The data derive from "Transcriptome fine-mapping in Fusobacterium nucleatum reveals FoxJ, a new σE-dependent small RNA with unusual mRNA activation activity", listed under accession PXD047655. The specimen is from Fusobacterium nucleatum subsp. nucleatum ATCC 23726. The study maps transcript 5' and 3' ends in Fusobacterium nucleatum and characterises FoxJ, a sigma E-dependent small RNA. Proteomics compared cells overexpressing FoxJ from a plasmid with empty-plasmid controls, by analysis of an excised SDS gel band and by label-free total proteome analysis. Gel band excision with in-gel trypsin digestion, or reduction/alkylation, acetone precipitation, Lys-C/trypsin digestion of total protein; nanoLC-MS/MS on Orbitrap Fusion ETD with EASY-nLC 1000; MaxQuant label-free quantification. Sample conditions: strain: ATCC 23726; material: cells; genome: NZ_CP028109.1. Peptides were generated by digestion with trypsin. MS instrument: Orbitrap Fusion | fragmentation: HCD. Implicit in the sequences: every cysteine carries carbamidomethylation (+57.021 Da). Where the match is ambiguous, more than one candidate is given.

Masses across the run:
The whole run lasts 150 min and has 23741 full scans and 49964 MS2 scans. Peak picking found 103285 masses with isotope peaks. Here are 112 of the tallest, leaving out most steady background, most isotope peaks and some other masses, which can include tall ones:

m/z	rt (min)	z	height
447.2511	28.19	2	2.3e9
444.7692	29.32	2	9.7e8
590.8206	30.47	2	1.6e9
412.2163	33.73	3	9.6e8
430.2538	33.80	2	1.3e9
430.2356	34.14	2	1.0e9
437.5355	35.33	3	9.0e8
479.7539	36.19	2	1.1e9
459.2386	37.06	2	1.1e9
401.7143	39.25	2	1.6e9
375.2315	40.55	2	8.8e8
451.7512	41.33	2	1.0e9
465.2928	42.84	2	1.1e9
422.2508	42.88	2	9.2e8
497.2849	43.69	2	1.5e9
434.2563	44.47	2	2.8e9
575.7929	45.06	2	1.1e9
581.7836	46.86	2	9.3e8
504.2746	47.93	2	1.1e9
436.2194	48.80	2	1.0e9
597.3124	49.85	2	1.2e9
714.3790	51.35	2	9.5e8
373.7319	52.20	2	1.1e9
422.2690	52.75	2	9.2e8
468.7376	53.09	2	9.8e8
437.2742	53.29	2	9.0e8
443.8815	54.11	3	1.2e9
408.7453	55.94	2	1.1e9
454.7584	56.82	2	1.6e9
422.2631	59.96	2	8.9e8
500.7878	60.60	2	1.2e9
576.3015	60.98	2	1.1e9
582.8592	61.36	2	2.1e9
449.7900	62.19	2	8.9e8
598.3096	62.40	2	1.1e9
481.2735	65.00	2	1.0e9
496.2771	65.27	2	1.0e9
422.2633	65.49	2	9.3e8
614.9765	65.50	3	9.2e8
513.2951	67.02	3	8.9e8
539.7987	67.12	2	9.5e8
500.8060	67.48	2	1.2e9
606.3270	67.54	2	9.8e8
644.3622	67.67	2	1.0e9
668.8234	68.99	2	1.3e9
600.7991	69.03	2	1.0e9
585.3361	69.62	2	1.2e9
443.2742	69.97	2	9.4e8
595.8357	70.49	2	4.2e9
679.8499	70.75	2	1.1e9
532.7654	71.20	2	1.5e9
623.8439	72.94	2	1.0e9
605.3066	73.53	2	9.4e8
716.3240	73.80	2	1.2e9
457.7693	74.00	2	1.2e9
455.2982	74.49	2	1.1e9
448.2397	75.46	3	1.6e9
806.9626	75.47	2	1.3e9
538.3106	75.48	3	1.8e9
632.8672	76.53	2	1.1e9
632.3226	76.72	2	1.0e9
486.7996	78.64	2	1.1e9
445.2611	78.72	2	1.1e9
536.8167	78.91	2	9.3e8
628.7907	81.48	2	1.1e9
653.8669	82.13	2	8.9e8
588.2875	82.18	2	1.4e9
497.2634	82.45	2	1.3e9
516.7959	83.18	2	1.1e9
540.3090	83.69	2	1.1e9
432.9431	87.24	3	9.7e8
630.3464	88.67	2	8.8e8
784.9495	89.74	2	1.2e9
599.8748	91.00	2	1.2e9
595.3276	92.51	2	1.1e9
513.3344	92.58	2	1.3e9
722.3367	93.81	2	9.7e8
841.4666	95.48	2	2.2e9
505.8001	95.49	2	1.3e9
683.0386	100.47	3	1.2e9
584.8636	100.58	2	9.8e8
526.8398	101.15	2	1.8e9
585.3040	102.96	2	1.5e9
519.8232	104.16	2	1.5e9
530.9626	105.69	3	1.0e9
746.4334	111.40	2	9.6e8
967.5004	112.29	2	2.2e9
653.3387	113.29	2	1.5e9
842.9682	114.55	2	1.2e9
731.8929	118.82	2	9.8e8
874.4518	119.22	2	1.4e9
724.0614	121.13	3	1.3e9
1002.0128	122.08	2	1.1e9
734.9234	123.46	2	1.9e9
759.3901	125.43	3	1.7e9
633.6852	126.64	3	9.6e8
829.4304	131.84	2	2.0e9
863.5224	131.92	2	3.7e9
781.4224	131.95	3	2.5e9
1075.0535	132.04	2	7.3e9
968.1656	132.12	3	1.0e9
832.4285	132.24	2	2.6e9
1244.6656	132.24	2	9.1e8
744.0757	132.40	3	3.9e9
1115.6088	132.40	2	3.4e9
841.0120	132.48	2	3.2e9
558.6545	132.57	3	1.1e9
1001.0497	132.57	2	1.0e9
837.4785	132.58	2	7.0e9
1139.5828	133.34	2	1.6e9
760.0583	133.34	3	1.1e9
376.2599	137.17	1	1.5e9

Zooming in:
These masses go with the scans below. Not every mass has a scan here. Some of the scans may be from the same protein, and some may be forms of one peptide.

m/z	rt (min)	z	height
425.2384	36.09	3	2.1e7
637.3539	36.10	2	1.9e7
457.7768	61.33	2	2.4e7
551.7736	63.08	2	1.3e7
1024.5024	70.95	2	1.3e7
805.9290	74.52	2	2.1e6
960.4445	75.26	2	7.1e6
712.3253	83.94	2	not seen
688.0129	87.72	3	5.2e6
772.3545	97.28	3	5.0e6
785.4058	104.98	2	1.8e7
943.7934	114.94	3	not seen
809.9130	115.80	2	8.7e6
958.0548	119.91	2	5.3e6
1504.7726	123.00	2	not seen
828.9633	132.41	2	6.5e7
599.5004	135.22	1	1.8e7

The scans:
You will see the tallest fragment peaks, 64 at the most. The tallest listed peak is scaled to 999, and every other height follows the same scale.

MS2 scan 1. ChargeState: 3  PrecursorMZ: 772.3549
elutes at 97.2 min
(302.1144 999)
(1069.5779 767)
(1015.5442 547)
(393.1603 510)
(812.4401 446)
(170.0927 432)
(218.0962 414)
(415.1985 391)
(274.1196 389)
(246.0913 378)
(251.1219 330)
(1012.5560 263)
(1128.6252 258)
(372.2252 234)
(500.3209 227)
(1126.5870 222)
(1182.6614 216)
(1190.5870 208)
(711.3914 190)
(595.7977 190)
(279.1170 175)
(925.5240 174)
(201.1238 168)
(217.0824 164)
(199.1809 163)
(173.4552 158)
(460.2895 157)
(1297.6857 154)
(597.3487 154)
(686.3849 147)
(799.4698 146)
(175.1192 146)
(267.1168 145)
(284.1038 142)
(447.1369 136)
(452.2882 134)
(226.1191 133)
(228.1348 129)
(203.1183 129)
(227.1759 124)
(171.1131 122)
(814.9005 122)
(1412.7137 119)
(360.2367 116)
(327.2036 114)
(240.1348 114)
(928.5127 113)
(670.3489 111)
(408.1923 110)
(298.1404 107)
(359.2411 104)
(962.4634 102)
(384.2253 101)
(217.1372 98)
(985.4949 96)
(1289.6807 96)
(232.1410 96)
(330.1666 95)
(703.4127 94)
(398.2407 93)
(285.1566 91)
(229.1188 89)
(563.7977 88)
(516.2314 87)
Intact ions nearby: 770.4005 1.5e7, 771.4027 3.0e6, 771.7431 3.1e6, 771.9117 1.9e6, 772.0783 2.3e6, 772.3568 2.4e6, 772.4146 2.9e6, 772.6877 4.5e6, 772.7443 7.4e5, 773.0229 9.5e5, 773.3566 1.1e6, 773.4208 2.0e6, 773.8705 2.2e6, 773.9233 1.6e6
Shortlist:
  NMFMYSEDDLGSITNHTALR - very high
Source protein: Autotransporter beta-domain protein (HMPREF0397_0488, D5RBA3)
Marked peaks: 175.1192: y1; 359.2411: y3; 460.2895: y4; 597.3487: y5; 711.3914: y6; 812.4401: y7; 925.5240: y8; 1012.5560: y9; 1069.5779: y10; 1182.6614: y11; 1297.6857: y12; 1412.7137: y13; 814.9005: y15^2+; 246.0913: b2; 393.1603: b3; 218.0962: a2; 447.1369: int(SEDD)

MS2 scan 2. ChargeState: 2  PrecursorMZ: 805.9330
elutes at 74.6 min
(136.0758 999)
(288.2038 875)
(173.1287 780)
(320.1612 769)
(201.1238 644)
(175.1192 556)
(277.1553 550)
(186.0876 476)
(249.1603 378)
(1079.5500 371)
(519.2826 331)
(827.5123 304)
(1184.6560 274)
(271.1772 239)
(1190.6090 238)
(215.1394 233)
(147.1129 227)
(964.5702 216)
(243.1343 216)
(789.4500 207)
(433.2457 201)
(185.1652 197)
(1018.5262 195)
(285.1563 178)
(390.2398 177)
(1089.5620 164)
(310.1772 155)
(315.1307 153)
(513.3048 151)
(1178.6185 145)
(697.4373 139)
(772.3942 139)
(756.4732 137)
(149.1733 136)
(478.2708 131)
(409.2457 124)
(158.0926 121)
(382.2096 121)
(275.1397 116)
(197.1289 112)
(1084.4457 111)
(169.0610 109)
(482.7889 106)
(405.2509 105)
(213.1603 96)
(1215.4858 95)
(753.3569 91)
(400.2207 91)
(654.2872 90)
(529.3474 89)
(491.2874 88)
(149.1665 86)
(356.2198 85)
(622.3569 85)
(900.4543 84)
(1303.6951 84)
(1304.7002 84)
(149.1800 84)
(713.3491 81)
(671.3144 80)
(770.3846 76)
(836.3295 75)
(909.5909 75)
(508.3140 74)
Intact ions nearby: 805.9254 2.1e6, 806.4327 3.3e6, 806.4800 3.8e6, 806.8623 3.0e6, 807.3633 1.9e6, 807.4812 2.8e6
Shortlist:
  GVYLVGNSAQNVVYK - very high
Source protein: Autotransporter beta-domain protein (HMPREF0397_0488, D5RBA3)
Marked peaks: 147.1129: y1; 310.1772: y2; 409.2457: y3; 508.3140: y4; 622.3569: y5; 1079.5500: y10; 1178.6185: y11; 320.1612: b3; 433.2457: b4; 491.2874: y4-NH3; 772.3942: b8-H2O; 405.2509: a4; 136.0758: immonium Y
Probable second peptide in the scan: GQVLMTFDDDETNK, 2+, precursor 806.86. Ions: 186.0876: b2; 285.1563: b3; 836.3295: y7; 1084.4457: y9; 1215.4858: y10

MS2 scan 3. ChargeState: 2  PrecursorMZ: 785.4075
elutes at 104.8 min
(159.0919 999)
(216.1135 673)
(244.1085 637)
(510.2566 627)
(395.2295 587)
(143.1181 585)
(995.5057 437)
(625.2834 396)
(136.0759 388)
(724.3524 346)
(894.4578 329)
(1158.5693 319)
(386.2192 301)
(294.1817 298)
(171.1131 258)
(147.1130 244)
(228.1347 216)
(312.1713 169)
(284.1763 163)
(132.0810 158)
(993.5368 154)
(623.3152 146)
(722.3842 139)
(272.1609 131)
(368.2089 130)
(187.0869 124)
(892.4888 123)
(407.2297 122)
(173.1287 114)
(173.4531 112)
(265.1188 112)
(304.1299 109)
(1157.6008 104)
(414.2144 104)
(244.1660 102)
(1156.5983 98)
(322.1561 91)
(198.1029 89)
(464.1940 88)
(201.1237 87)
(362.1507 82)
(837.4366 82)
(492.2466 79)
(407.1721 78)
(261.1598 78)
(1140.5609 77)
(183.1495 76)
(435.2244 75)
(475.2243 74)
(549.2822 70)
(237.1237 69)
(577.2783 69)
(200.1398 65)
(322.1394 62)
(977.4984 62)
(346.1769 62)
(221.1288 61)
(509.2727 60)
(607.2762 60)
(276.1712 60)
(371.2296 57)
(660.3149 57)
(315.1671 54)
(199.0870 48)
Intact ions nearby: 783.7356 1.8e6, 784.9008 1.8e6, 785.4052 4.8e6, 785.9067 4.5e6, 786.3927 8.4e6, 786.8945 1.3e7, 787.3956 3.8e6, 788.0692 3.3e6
Shortlist:
  GIGWYTGIVNNTFK - very high
Source protein: Autotransporter beta-domain protein (HMPREF0397_0488, D5RBA3)
Marked peaks: 147.1130: y1; 294.1817: y2; 395.2295: y3; 509.2727: y4; 623.3152: y5; 722.3842: y6; 892.4888: y8; 993.5368: y9; 1156.5983: y10; 171.1131: b2; 228.1347: b3; 414.2144: b4; 577.2783: b5; 276.1712: y2-H2O; 492.2466: y4-NH3; 660.3149: b6-H2O; 1158.5693: b11-NH3; 143.1181: a2; 200.1398: a3; 386.2192: a4; 549.2822: a5; 216.1135: int(GW-CO); 237.1237: int(YT-CO); 244.1085: int(GW); 265.1188: int(YT); 272.1609: int(TGI); 304.1299: int(YTG-H2O); 322.1394: int(YTG); 371.2296: int(TGIV); 407.1721: int(GWY); 435.2244: int(YTGI); 136.0759: immonium Y; 159.0919: immonium W; 1157.6008: y10 isotope

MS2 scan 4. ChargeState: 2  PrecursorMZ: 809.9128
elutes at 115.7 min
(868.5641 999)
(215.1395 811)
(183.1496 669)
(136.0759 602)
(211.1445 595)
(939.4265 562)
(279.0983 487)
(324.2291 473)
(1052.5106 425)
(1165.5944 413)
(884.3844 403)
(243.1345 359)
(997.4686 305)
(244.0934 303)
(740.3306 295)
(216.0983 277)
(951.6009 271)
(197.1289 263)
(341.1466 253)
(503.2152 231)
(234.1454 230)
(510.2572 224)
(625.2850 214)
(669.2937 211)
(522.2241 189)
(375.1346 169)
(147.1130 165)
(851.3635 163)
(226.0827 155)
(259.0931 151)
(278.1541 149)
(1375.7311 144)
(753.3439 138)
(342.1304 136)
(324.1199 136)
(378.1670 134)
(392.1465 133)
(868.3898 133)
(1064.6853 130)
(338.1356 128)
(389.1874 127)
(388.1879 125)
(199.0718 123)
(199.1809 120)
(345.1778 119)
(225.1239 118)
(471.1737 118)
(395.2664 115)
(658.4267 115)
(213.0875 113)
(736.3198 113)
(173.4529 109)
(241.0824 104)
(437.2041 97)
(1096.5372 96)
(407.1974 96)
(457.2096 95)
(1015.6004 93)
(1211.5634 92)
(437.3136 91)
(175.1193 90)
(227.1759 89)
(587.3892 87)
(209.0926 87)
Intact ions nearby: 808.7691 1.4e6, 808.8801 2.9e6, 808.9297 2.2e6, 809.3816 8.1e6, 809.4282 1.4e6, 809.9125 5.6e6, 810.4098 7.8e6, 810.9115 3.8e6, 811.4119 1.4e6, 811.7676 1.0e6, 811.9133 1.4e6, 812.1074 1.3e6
Shortlist:
  NEPILLAQAFDEMK - very high
Source protein: Autotransporter beta-domain protein (HMPREF0397_0488, D5RBA3)
Marked peaks: 147.1130: y1; 278.1541: y2; 407.1974: y3; 522.2241: y4; 669.2937: y5; 740.3306: y6; 868.3898: y7; 939.4265: y8; 1052.5106: y9; 1165.5944: y10; 1375.7311: y12; 244.0934: b2; 341.1466: b3; 389.1874: y3-H2O; 851.3635: y7-NH3; 226.0827: b2-H2O; 324.1199: b3-NH3; 437.2041: b4-NH3; 216.0983: a2; 324.2291: int(PIL); 392.1465: int(FDE); 437.3136: int(PILL)
Probable second peptide in the scan: ELYDVIMQDFESK, 2+, precursor 808.88. Ions: 234.1454: y2; 243.1345: b2; 510.2572: y4; 625.2850: y5; 753.3439: y6; 884.3844: y7; 997.4686: y8; 1096.5372: y9; 1211.5634: y10

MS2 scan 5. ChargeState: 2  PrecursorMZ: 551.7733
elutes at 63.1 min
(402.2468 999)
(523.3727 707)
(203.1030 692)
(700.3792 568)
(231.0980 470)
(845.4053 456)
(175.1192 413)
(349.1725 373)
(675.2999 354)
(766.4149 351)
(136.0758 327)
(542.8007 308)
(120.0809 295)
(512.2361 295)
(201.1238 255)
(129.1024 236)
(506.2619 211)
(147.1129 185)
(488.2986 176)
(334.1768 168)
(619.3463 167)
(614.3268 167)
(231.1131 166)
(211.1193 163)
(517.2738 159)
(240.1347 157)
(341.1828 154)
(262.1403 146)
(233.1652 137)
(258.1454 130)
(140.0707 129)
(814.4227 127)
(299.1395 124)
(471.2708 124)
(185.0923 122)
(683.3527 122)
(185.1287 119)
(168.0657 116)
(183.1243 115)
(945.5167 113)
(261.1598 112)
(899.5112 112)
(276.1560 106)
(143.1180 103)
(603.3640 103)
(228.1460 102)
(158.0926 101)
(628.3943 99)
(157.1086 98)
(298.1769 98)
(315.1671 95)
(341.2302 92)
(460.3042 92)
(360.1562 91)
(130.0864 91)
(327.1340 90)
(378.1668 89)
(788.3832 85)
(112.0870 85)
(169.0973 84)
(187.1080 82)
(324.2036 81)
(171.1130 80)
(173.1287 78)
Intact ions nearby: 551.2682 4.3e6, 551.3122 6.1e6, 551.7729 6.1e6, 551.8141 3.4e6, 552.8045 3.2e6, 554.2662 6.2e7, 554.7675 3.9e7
Shortlist:
  GSIGIYYSDK - very high
Source protein: Autotransporter beta-domain protein (HMPREF0397_0488, D5RBA3)
Marked peaks: 147.1129: y1; 262.1403: y2; 349.1725: y3; 512.2361: y4; 675.2999: y5; 788.3832: y6; 845.4053: y7; 258.1454: b3; 315.1671: b4; 129.1024: y1-H2O; 130.0864: y1-NH3; 240.1347: b3-H2O; 334.1768: int(GIY); 136.0758: immonium Y

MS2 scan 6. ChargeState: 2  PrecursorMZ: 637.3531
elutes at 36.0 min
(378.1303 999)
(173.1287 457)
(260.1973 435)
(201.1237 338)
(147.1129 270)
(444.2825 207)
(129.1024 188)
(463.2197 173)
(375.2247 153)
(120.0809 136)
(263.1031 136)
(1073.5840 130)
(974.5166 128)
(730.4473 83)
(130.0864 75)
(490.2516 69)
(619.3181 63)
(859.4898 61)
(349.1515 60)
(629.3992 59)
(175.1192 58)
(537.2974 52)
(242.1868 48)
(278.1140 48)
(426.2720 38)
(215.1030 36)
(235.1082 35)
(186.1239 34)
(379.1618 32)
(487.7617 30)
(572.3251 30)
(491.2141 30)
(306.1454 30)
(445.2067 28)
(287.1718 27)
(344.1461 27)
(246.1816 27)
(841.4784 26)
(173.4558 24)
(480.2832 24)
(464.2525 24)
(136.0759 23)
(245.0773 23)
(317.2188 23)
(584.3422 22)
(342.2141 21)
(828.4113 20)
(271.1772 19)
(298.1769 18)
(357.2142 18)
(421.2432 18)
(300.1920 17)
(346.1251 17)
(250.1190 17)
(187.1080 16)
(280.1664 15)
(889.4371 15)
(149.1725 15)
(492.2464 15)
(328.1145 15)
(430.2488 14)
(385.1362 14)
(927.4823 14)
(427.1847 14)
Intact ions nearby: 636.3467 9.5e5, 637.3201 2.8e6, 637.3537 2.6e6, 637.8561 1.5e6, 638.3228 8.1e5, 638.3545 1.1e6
Shortlist:
  TVVDETGKPTVK - very high
Source protein: Autotransporter beta-domain protein (HMPREF0397_0488, D5RBA3)
Marked peaks: 147.1129: y1; 246.1816: y2; 444.2825: y4; 629.3992: y6; 730.4473: y7; 859.4898: y8; 430.2488: y8^2+; 974.5166: y9; 487.7617: y9^2+; 1073.5840: y10; 537.2974: y10^2+; 201.1237: b2; 300.1920: b3; 927.4823: b9; 129.1024: y1-H2O; 130.0864: y1-NH3; 426.2720: y4-H2O; 357.2142: y7-NH3^2+; 841.4784: y8-H2O; 421.2432: y8-H2O^2+; 173.1287: a2; 280.1664: int(PTV-H2O); 287.1718: int(TGK); 298.1769: int(PTV); 328.1145: int(DET-H2O); 344.1461: int(VDE); 346.1251: int(DET)

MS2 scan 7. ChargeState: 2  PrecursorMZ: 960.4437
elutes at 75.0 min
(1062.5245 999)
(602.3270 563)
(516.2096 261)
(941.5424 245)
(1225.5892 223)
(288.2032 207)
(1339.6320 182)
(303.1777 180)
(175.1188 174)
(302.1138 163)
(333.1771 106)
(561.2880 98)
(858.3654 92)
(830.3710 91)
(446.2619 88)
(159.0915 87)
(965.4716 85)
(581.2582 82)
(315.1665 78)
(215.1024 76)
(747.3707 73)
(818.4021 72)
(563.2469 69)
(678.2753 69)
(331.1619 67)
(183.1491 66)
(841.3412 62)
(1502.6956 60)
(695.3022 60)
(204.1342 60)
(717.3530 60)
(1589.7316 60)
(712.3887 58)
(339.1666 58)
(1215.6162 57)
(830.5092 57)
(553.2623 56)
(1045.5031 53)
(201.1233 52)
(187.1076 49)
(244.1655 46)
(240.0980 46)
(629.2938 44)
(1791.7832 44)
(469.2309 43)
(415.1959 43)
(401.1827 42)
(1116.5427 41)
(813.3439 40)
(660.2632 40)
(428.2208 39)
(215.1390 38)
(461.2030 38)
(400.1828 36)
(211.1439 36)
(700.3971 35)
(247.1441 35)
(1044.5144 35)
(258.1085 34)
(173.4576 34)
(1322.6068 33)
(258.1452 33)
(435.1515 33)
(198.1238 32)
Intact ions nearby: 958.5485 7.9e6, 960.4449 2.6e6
Shortlist:
  KSDSYNYPFTDGLEQR - very high
Source protein: Autotransporter beta-domain protein (HMPREF0397_0488, D5RBA3)
Marked peaks: 175.1188: y1; 303.1777: y2; 602.3270: y5; 717.3530: y6; 818.4021: y7; 965.4716: y8; 1062.5245: y9; 1225.5892: y10; 1339.6320: y11; 1502.6956: y12; 1589.7316: y13; 1791.7832: y15; 331.1619: b3; 581.2582: b5; 695.3022: b6; 858.3654: b7; 415.1959: y3-NH3; 1044.5144: y9-H2O; 1045.5031: y9-NH3; 1322.6068: y11-NH3; 198.1238: b2-H2O; 400.1828: b4-H2O; 563.2469: b5-H2O; 678.2753: b6-NH3; 841.3412: b7-NH3; 553.2623: a5; 830.3710: a7; 240.0980: int(EQ-H2O); 258.1085: int(EQ); 461.2030: int(PFTD)

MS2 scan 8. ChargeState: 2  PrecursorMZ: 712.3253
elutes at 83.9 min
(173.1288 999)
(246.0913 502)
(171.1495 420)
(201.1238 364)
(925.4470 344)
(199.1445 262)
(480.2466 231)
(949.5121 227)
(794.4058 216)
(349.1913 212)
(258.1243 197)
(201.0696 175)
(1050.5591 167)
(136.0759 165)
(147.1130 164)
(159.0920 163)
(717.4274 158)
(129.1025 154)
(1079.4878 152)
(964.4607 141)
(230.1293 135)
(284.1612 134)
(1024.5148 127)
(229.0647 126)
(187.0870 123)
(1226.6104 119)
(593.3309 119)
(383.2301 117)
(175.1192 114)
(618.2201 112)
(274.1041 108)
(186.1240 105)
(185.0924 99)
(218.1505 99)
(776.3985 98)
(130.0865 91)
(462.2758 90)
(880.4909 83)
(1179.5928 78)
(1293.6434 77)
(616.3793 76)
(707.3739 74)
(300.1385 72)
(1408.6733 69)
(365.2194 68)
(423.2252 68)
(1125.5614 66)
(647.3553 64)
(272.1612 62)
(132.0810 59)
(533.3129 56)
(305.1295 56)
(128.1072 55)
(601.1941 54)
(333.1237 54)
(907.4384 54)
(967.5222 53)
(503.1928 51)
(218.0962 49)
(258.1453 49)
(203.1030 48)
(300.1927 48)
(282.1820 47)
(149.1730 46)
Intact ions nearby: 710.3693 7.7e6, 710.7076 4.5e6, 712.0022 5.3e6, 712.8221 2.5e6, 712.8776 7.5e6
Shortlist:
  MNVDGMENAIMAK - very high
Source protein: Autotransporter beta-domain protein (HMPREF0397_0488, D5RBA3)
Marked peaks: 147.1130: y1; 218.1505: y2; 349.1913: y3; 462.2758: y4; 533.3129: y5; 647.3553: y6; 776.3985: y7; 907.4384: y8; 964.4607: y9; 1079.4878: y10; 246.0913: b2; 129.1025: y1-H2O; 130.0865: y1-NH3; 201.1238: y2-NH3; 229.0647: b2-NH3; 218.0962: a2
Probable second peptide in the scan: VVTTVMSNIGFEK, 2+, precursor 712.88. Ions: 199.1445: b2; 300.1927: b3; 423.2252: y3; 480.2466: y4; 593.3309: y5; 707.3739: y6; 794.4058: y7; 925.4470: y8; 1024.5148: y9; 1125.5614: y10; 1226.6104: y11

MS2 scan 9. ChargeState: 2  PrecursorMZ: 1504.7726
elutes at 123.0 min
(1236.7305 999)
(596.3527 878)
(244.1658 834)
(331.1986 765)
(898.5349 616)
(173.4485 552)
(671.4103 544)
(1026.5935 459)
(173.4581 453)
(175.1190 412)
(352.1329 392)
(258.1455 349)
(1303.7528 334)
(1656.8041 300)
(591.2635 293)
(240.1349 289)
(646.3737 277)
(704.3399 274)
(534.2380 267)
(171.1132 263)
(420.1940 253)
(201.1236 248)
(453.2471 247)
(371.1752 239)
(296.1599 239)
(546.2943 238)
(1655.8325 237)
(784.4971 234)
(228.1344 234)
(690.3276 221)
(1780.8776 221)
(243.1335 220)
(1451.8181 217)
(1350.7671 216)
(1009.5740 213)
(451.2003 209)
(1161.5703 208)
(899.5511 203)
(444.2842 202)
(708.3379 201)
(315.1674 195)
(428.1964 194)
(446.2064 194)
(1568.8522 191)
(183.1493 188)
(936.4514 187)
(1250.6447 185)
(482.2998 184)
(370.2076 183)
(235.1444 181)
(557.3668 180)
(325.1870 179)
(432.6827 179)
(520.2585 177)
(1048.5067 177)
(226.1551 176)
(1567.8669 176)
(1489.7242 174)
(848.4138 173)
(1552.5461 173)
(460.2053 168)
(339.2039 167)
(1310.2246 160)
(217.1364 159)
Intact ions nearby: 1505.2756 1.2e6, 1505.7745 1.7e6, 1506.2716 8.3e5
Shortlist:
  IGSIGMYVDTSGVNYTNPIQNLNLLSPK - very high
Source protein: Autotransporter beta-domain protein (HMPREF0397_0488, D5RBA3)
Marked peaks: 244.1658: y2; 331.1986: y3; 444.2842: y4; 557.3668: y5; 671.4103: y6; 784.4971: y7; 898.5349: y8; 1026.5935: y9; 1236.7305: y11; 1350.7671: y12; 1451.8181: y13; 171.1132: b2; 258.1455: b3; 936.4514: b9; 226.1551: y2-H2O; 1009.5740: y9-NH3; 240.1349: b3-H2O; 704.3399: b7-H2O; 315.1674: int(GSIG); 325.1870: int(NPI); 339.2039: int(PIQ); 352.1329: int(GMY); 451.2003: int(GMYV); 453.2471: int(NPIQ)

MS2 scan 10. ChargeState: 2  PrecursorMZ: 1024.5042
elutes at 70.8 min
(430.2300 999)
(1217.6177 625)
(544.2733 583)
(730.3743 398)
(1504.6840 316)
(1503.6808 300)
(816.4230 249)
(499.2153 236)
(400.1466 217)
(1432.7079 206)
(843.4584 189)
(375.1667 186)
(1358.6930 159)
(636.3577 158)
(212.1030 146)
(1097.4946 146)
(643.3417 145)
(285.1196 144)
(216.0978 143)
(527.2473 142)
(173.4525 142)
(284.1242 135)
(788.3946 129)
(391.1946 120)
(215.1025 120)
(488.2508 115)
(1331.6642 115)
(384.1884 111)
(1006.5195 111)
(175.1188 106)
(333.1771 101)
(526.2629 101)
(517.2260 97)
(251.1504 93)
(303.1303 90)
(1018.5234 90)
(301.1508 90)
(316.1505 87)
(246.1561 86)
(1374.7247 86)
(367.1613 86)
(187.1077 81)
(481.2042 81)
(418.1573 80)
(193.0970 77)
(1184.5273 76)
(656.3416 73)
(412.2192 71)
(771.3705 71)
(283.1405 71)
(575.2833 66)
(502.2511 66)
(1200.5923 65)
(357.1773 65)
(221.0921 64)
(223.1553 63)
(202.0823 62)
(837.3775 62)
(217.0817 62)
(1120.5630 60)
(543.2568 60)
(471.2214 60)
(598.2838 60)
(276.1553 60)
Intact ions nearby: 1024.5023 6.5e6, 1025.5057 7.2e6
Shortlist:
  VDTNSVTNPNYLSVNPGEK - very high
Source protein: Autotransporter beta-domain protein (HMPREF0397_0488, D5RBA3)
Marked peaks: 276.1553: y2; 333.1771: y3; 430.2300: y4; 544.2733: y5; 643.3417: y6; 730.3743: y7; 843.4584: y8; 1006.5195: y9; 1120.5630: y10; 1217.6177: y11; 1331.6642: y12; 1432.7079: y13; 215.1025: b2; 316.1505: b3; 517.2260: b5; 412.2192: y4-H2O; 526.2629: y5-H2O; 527.2473: y5-NH3; 1200.5923: y11-NH3; 499.2153: b5-H2O; 598.2838: b6-H2O; 187.1077: a2; 202.0823: int(NS); 212.1030: int(NP); 216.0978: int(TN); 217.0817: int(DT); 283.1405: int(NSV-H2O); 284.1242: int(PGE); 285.1196: int(TNS-H2O); 301.1508: int(NSV); 303.1303: int(TNS); 375.1667: int(PNY); 391.1946: int(NYL); 418.1573: int(DTNS); 488.2508: int(PNYL); 575.2833: int(PNYLS)

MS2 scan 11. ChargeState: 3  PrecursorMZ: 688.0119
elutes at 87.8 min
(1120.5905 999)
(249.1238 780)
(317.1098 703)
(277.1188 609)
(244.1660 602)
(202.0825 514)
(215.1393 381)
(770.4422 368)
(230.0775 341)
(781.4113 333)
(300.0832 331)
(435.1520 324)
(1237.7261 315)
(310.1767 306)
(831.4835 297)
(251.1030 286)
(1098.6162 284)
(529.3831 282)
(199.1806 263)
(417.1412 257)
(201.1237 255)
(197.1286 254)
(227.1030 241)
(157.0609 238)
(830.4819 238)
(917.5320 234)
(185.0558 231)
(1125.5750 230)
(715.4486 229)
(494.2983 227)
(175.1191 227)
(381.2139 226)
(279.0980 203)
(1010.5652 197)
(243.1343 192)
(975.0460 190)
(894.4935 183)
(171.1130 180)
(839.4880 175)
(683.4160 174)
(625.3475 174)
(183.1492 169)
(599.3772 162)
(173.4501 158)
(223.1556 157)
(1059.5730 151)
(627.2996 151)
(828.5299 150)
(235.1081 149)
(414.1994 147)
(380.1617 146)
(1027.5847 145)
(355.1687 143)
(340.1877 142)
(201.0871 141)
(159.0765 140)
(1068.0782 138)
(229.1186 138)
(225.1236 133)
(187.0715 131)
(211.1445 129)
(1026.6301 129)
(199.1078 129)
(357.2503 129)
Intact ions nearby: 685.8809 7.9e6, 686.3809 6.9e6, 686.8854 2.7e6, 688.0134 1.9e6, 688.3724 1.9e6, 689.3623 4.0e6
Shortlist:
  SNDYFSVKPEIGTELAYK selected as M+1 - high
Source protein: Autotransporter beta-domain protein (HMPREF0397_0488, D5RBA3)
Marked peaks: 310.1767: y2; 381.2139: y3; 494.2983: y4; 781.4113: y7; 894.4935: y8; 1120.5905: y10; 202.0825: b2; 317.1098: b3; 185.0558: b2-NH3; 300.0832: b3-NH3; 340.1877: int(PEI); 627.2996: int(PEIGTE)

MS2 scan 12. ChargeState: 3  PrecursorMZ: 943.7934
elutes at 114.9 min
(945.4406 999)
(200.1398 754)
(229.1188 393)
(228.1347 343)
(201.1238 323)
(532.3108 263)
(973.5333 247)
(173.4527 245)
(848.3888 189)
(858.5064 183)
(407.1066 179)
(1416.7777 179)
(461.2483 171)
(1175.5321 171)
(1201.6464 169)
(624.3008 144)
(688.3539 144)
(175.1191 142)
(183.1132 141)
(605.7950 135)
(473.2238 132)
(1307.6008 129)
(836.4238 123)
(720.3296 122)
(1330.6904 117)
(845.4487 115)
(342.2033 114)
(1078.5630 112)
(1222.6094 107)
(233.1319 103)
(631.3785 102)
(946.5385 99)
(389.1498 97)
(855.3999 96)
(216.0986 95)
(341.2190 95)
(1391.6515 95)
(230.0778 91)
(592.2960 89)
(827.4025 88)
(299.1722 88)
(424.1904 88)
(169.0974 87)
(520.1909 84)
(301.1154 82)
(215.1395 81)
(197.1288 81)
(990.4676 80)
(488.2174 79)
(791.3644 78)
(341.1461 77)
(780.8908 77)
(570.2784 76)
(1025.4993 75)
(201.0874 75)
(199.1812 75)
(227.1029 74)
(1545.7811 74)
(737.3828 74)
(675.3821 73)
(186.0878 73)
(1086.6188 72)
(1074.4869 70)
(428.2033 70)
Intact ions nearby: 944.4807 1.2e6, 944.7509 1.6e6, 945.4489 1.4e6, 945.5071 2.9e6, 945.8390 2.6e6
Shortlist:
  NILSSSENVIGMYLNSDNMAATNNKK selected as M+1 - low
Source protein: Autotransporter beta-domain protein (HMPREF0397_0488, D5RBA3), if the peptide is right
Marked peaks: 675.3821: y6; 1307.6008: y12; 228.1347: b2; 341.2190: b3; 1175.5321: y11-H2O; 827.4025: b8-H2O; 1391.6515: b13-NH3; 200.1398: a2

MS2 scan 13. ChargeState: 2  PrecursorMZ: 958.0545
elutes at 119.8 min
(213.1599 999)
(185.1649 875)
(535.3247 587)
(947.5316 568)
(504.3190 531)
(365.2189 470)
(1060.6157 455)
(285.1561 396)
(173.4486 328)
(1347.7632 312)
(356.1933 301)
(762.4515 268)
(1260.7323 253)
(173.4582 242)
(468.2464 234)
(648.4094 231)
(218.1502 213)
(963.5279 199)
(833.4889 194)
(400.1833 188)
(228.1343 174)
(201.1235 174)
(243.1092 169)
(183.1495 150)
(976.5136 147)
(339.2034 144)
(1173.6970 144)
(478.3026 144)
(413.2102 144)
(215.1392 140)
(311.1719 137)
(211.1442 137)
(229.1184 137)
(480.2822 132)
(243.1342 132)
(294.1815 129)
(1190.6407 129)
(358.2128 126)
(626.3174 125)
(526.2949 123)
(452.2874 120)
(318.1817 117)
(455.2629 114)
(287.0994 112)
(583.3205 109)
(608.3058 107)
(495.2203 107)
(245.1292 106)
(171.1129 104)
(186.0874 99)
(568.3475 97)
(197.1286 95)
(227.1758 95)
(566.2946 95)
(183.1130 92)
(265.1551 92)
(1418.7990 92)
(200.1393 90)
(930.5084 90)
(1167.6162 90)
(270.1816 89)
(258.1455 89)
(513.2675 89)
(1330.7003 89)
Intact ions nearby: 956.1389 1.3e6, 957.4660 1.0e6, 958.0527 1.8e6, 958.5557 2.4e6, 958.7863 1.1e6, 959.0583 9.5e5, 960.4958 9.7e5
Shortlist:
  IVLGNASSLINANIGIFAK - very high
Source protein: Autotransporter beta-domain protein (HMPREF0397_0488, D5RBA3)
Marked peaks: 218.1502: y2; 365.2189: y3; 478.3026: y4; 535.3247: y5; 648.4094: y6; 762.4515: y7; 833.4889: y8; 947.5316: y9; 1060.6157: y10; 1173.6970: y11; 1260.7323: y12; 1347.7632: y13; 1418.7990: y14; 213.1599: b2; 568.3475: b6; 200.1393: y2-H2O; 201.1235: y2-NH3; 930.5084: y9-NH3; 480.2822: b5-NH3; 185.1649: a2; 171.1129: int(LG); 186.0874: int(NA); 227.1758: int(LI); 228.1343: int(IN); 243.1092: int(GNA); 270.1816: int(VLG); 285.1561: int(LGN); 318.1817: int(GIF); 356.1933: int(LGNA)

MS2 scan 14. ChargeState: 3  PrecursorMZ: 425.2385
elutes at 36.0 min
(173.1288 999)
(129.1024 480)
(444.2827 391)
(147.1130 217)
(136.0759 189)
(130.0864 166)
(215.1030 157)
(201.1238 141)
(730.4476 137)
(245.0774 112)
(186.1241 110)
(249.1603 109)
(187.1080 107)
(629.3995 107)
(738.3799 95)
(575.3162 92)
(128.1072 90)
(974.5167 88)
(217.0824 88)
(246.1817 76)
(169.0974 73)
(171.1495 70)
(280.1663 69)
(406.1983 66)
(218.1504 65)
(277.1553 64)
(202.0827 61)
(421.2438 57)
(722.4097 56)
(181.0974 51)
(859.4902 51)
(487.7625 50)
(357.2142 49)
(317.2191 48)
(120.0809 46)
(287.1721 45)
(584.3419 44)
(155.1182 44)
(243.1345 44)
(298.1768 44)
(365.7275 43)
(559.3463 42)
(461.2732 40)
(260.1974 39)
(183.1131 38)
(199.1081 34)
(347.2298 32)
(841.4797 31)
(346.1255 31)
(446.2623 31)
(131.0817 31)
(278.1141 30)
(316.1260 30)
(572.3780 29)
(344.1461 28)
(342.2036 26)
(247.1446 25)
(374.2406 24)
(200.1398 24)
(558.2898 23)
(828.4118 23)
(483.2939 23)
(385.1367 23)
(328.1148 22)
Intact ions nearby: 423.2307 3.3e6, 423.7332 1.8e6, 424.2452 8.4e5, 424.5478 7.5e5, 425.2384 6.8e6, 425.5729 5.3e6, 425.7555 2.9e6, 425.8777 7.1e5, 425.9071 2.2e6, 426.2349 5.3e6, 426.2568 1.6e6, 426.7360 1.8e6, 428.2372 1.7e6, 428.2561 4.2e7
The same neutral mass as scan 6, in a different charge state and at about the same time. The peaks in common include scan 6's y1, y2, y4, y6, y7, y8, y9 and y9^2+.
Shortlist:
  TVVDETGKPTVK - very high
Source protein: Autotransporter beta-domain protein (HMPREF0397_0488, D5RBA3)
Marked peaks: 147.1130: y1; 246.1817: y2; 347.2298: y3; 444.2827: y4; 572.3780: y5; 629.3995: y6; 730.4476: y7; 365.7275: y7^2+; 859.4902: y8; 974.5167: y9; 487.7625: y9^2+; 201.1238: b2; 129.1024: y1-H2O; 130.0864: y1-NH3; 357.2142: y7-NH3^2+; 841.4797: y8-H2O; 421.2438: y8-H2O^2+; 183.1131: b2-H2O; 173.1288: a2; 181.0974: int(PT-H2O); 186.1241: int(GK); 187.1080: int(VD-CO); 199.1081: int(PT); 215.1030: int(VD); 217.0824: int(DE-CO); 245.0774: int(DE); 280.1663: int(PTV-H2O); 287.1721: int(TGK); 298.1768: int(PTV); 328.1148: int(DET-H2O); 344.1461: int(VDE); 346.1255: int(DET)
Probable second peptide in the scan: KYLEVAK, 2+, precursor 425.76. Ions: 218.1504: y2; 317.2191: y3; 446.2623: y4; 559.3463: y5; 722.4097: y6

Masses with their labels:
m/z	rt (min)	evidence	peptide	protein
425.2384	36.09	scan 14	TVVDETGKPTVK	Autotransporter beta-domain protein (D5RBA3)
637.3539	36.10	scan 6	TVVDETGKPTVK	Autotransporter beta-domain protein (D5RBA3)
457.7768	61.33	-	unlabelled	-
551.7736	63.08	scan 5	GSIGIYYSDK	Autotransporter beta-domain protein (D5RBA3)
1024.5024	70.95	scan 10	VDTNSVTNPNYLSVNPGEK	Autotransporter beta-domain protein (D5RBA3)
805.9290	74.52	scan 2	GVYLVGNSAQNVVYK	Autotransporter beta-domain protein (D5RBA3)
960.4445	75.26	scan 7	KSDSYNYPFTDGLEQR	Autotransporter beta-domain protein (D5RBA3)
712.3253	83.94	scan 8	MNVDGMENAIMAK	Autotransporter beta-domain protein (D5RBA3)
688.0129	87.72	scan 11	SNDYFSVKPEIGTELAYK selected as M+1	Autotransporter beta-domain protein (D5RBA3)
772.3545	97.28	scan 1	NMFMYSEDDLGSITNHTALR	Autotransporter beta-domain protein (D5RBA3)
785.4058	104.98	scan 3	GIGWYTGIVNNTFK	Autotransporter beta-domain protein (D5RBA3)
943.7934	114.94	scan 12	NILSSSENVIGMYLNSDNMAATNNKK selected as M+1 (uncertain)	Autotransporter beta-domain protein (D5RBA3), if the peptide is right
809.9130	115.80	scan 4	NEPILLAQAFDEMK	Autotransporter beta-domain protein (D5RBA3)
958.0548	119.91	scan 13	IVLGNASSLINANIGIFAK	Autotransporter beta-domain protein (D5RBA3)
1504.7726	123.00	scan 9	IGSIGMYVDTSGVNYTNPIQNLNLLSPK	Autotransporter beta-domain protein (D5RBA3)
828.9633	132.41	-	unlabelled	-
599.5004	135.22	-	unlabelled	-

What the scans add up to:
- Scans 1, 2, 3, 4, 5, 6, 7, 8, 9, 10, 11, 13 and 14: 12 peptides of Autotransporter beta-domain protein (HMPREF0397_0488, D5RBA3). These scans cover residues 1131-1140, 1223-1241, 1306-1320, 1355-1374, 1585-1596, 1618-1636, 1652-1679, 1736-1748, 1757-1772, 1795-1808, 1887-1900 and 2014-2031 of its 2122 residues. Scan 12 may belong here too.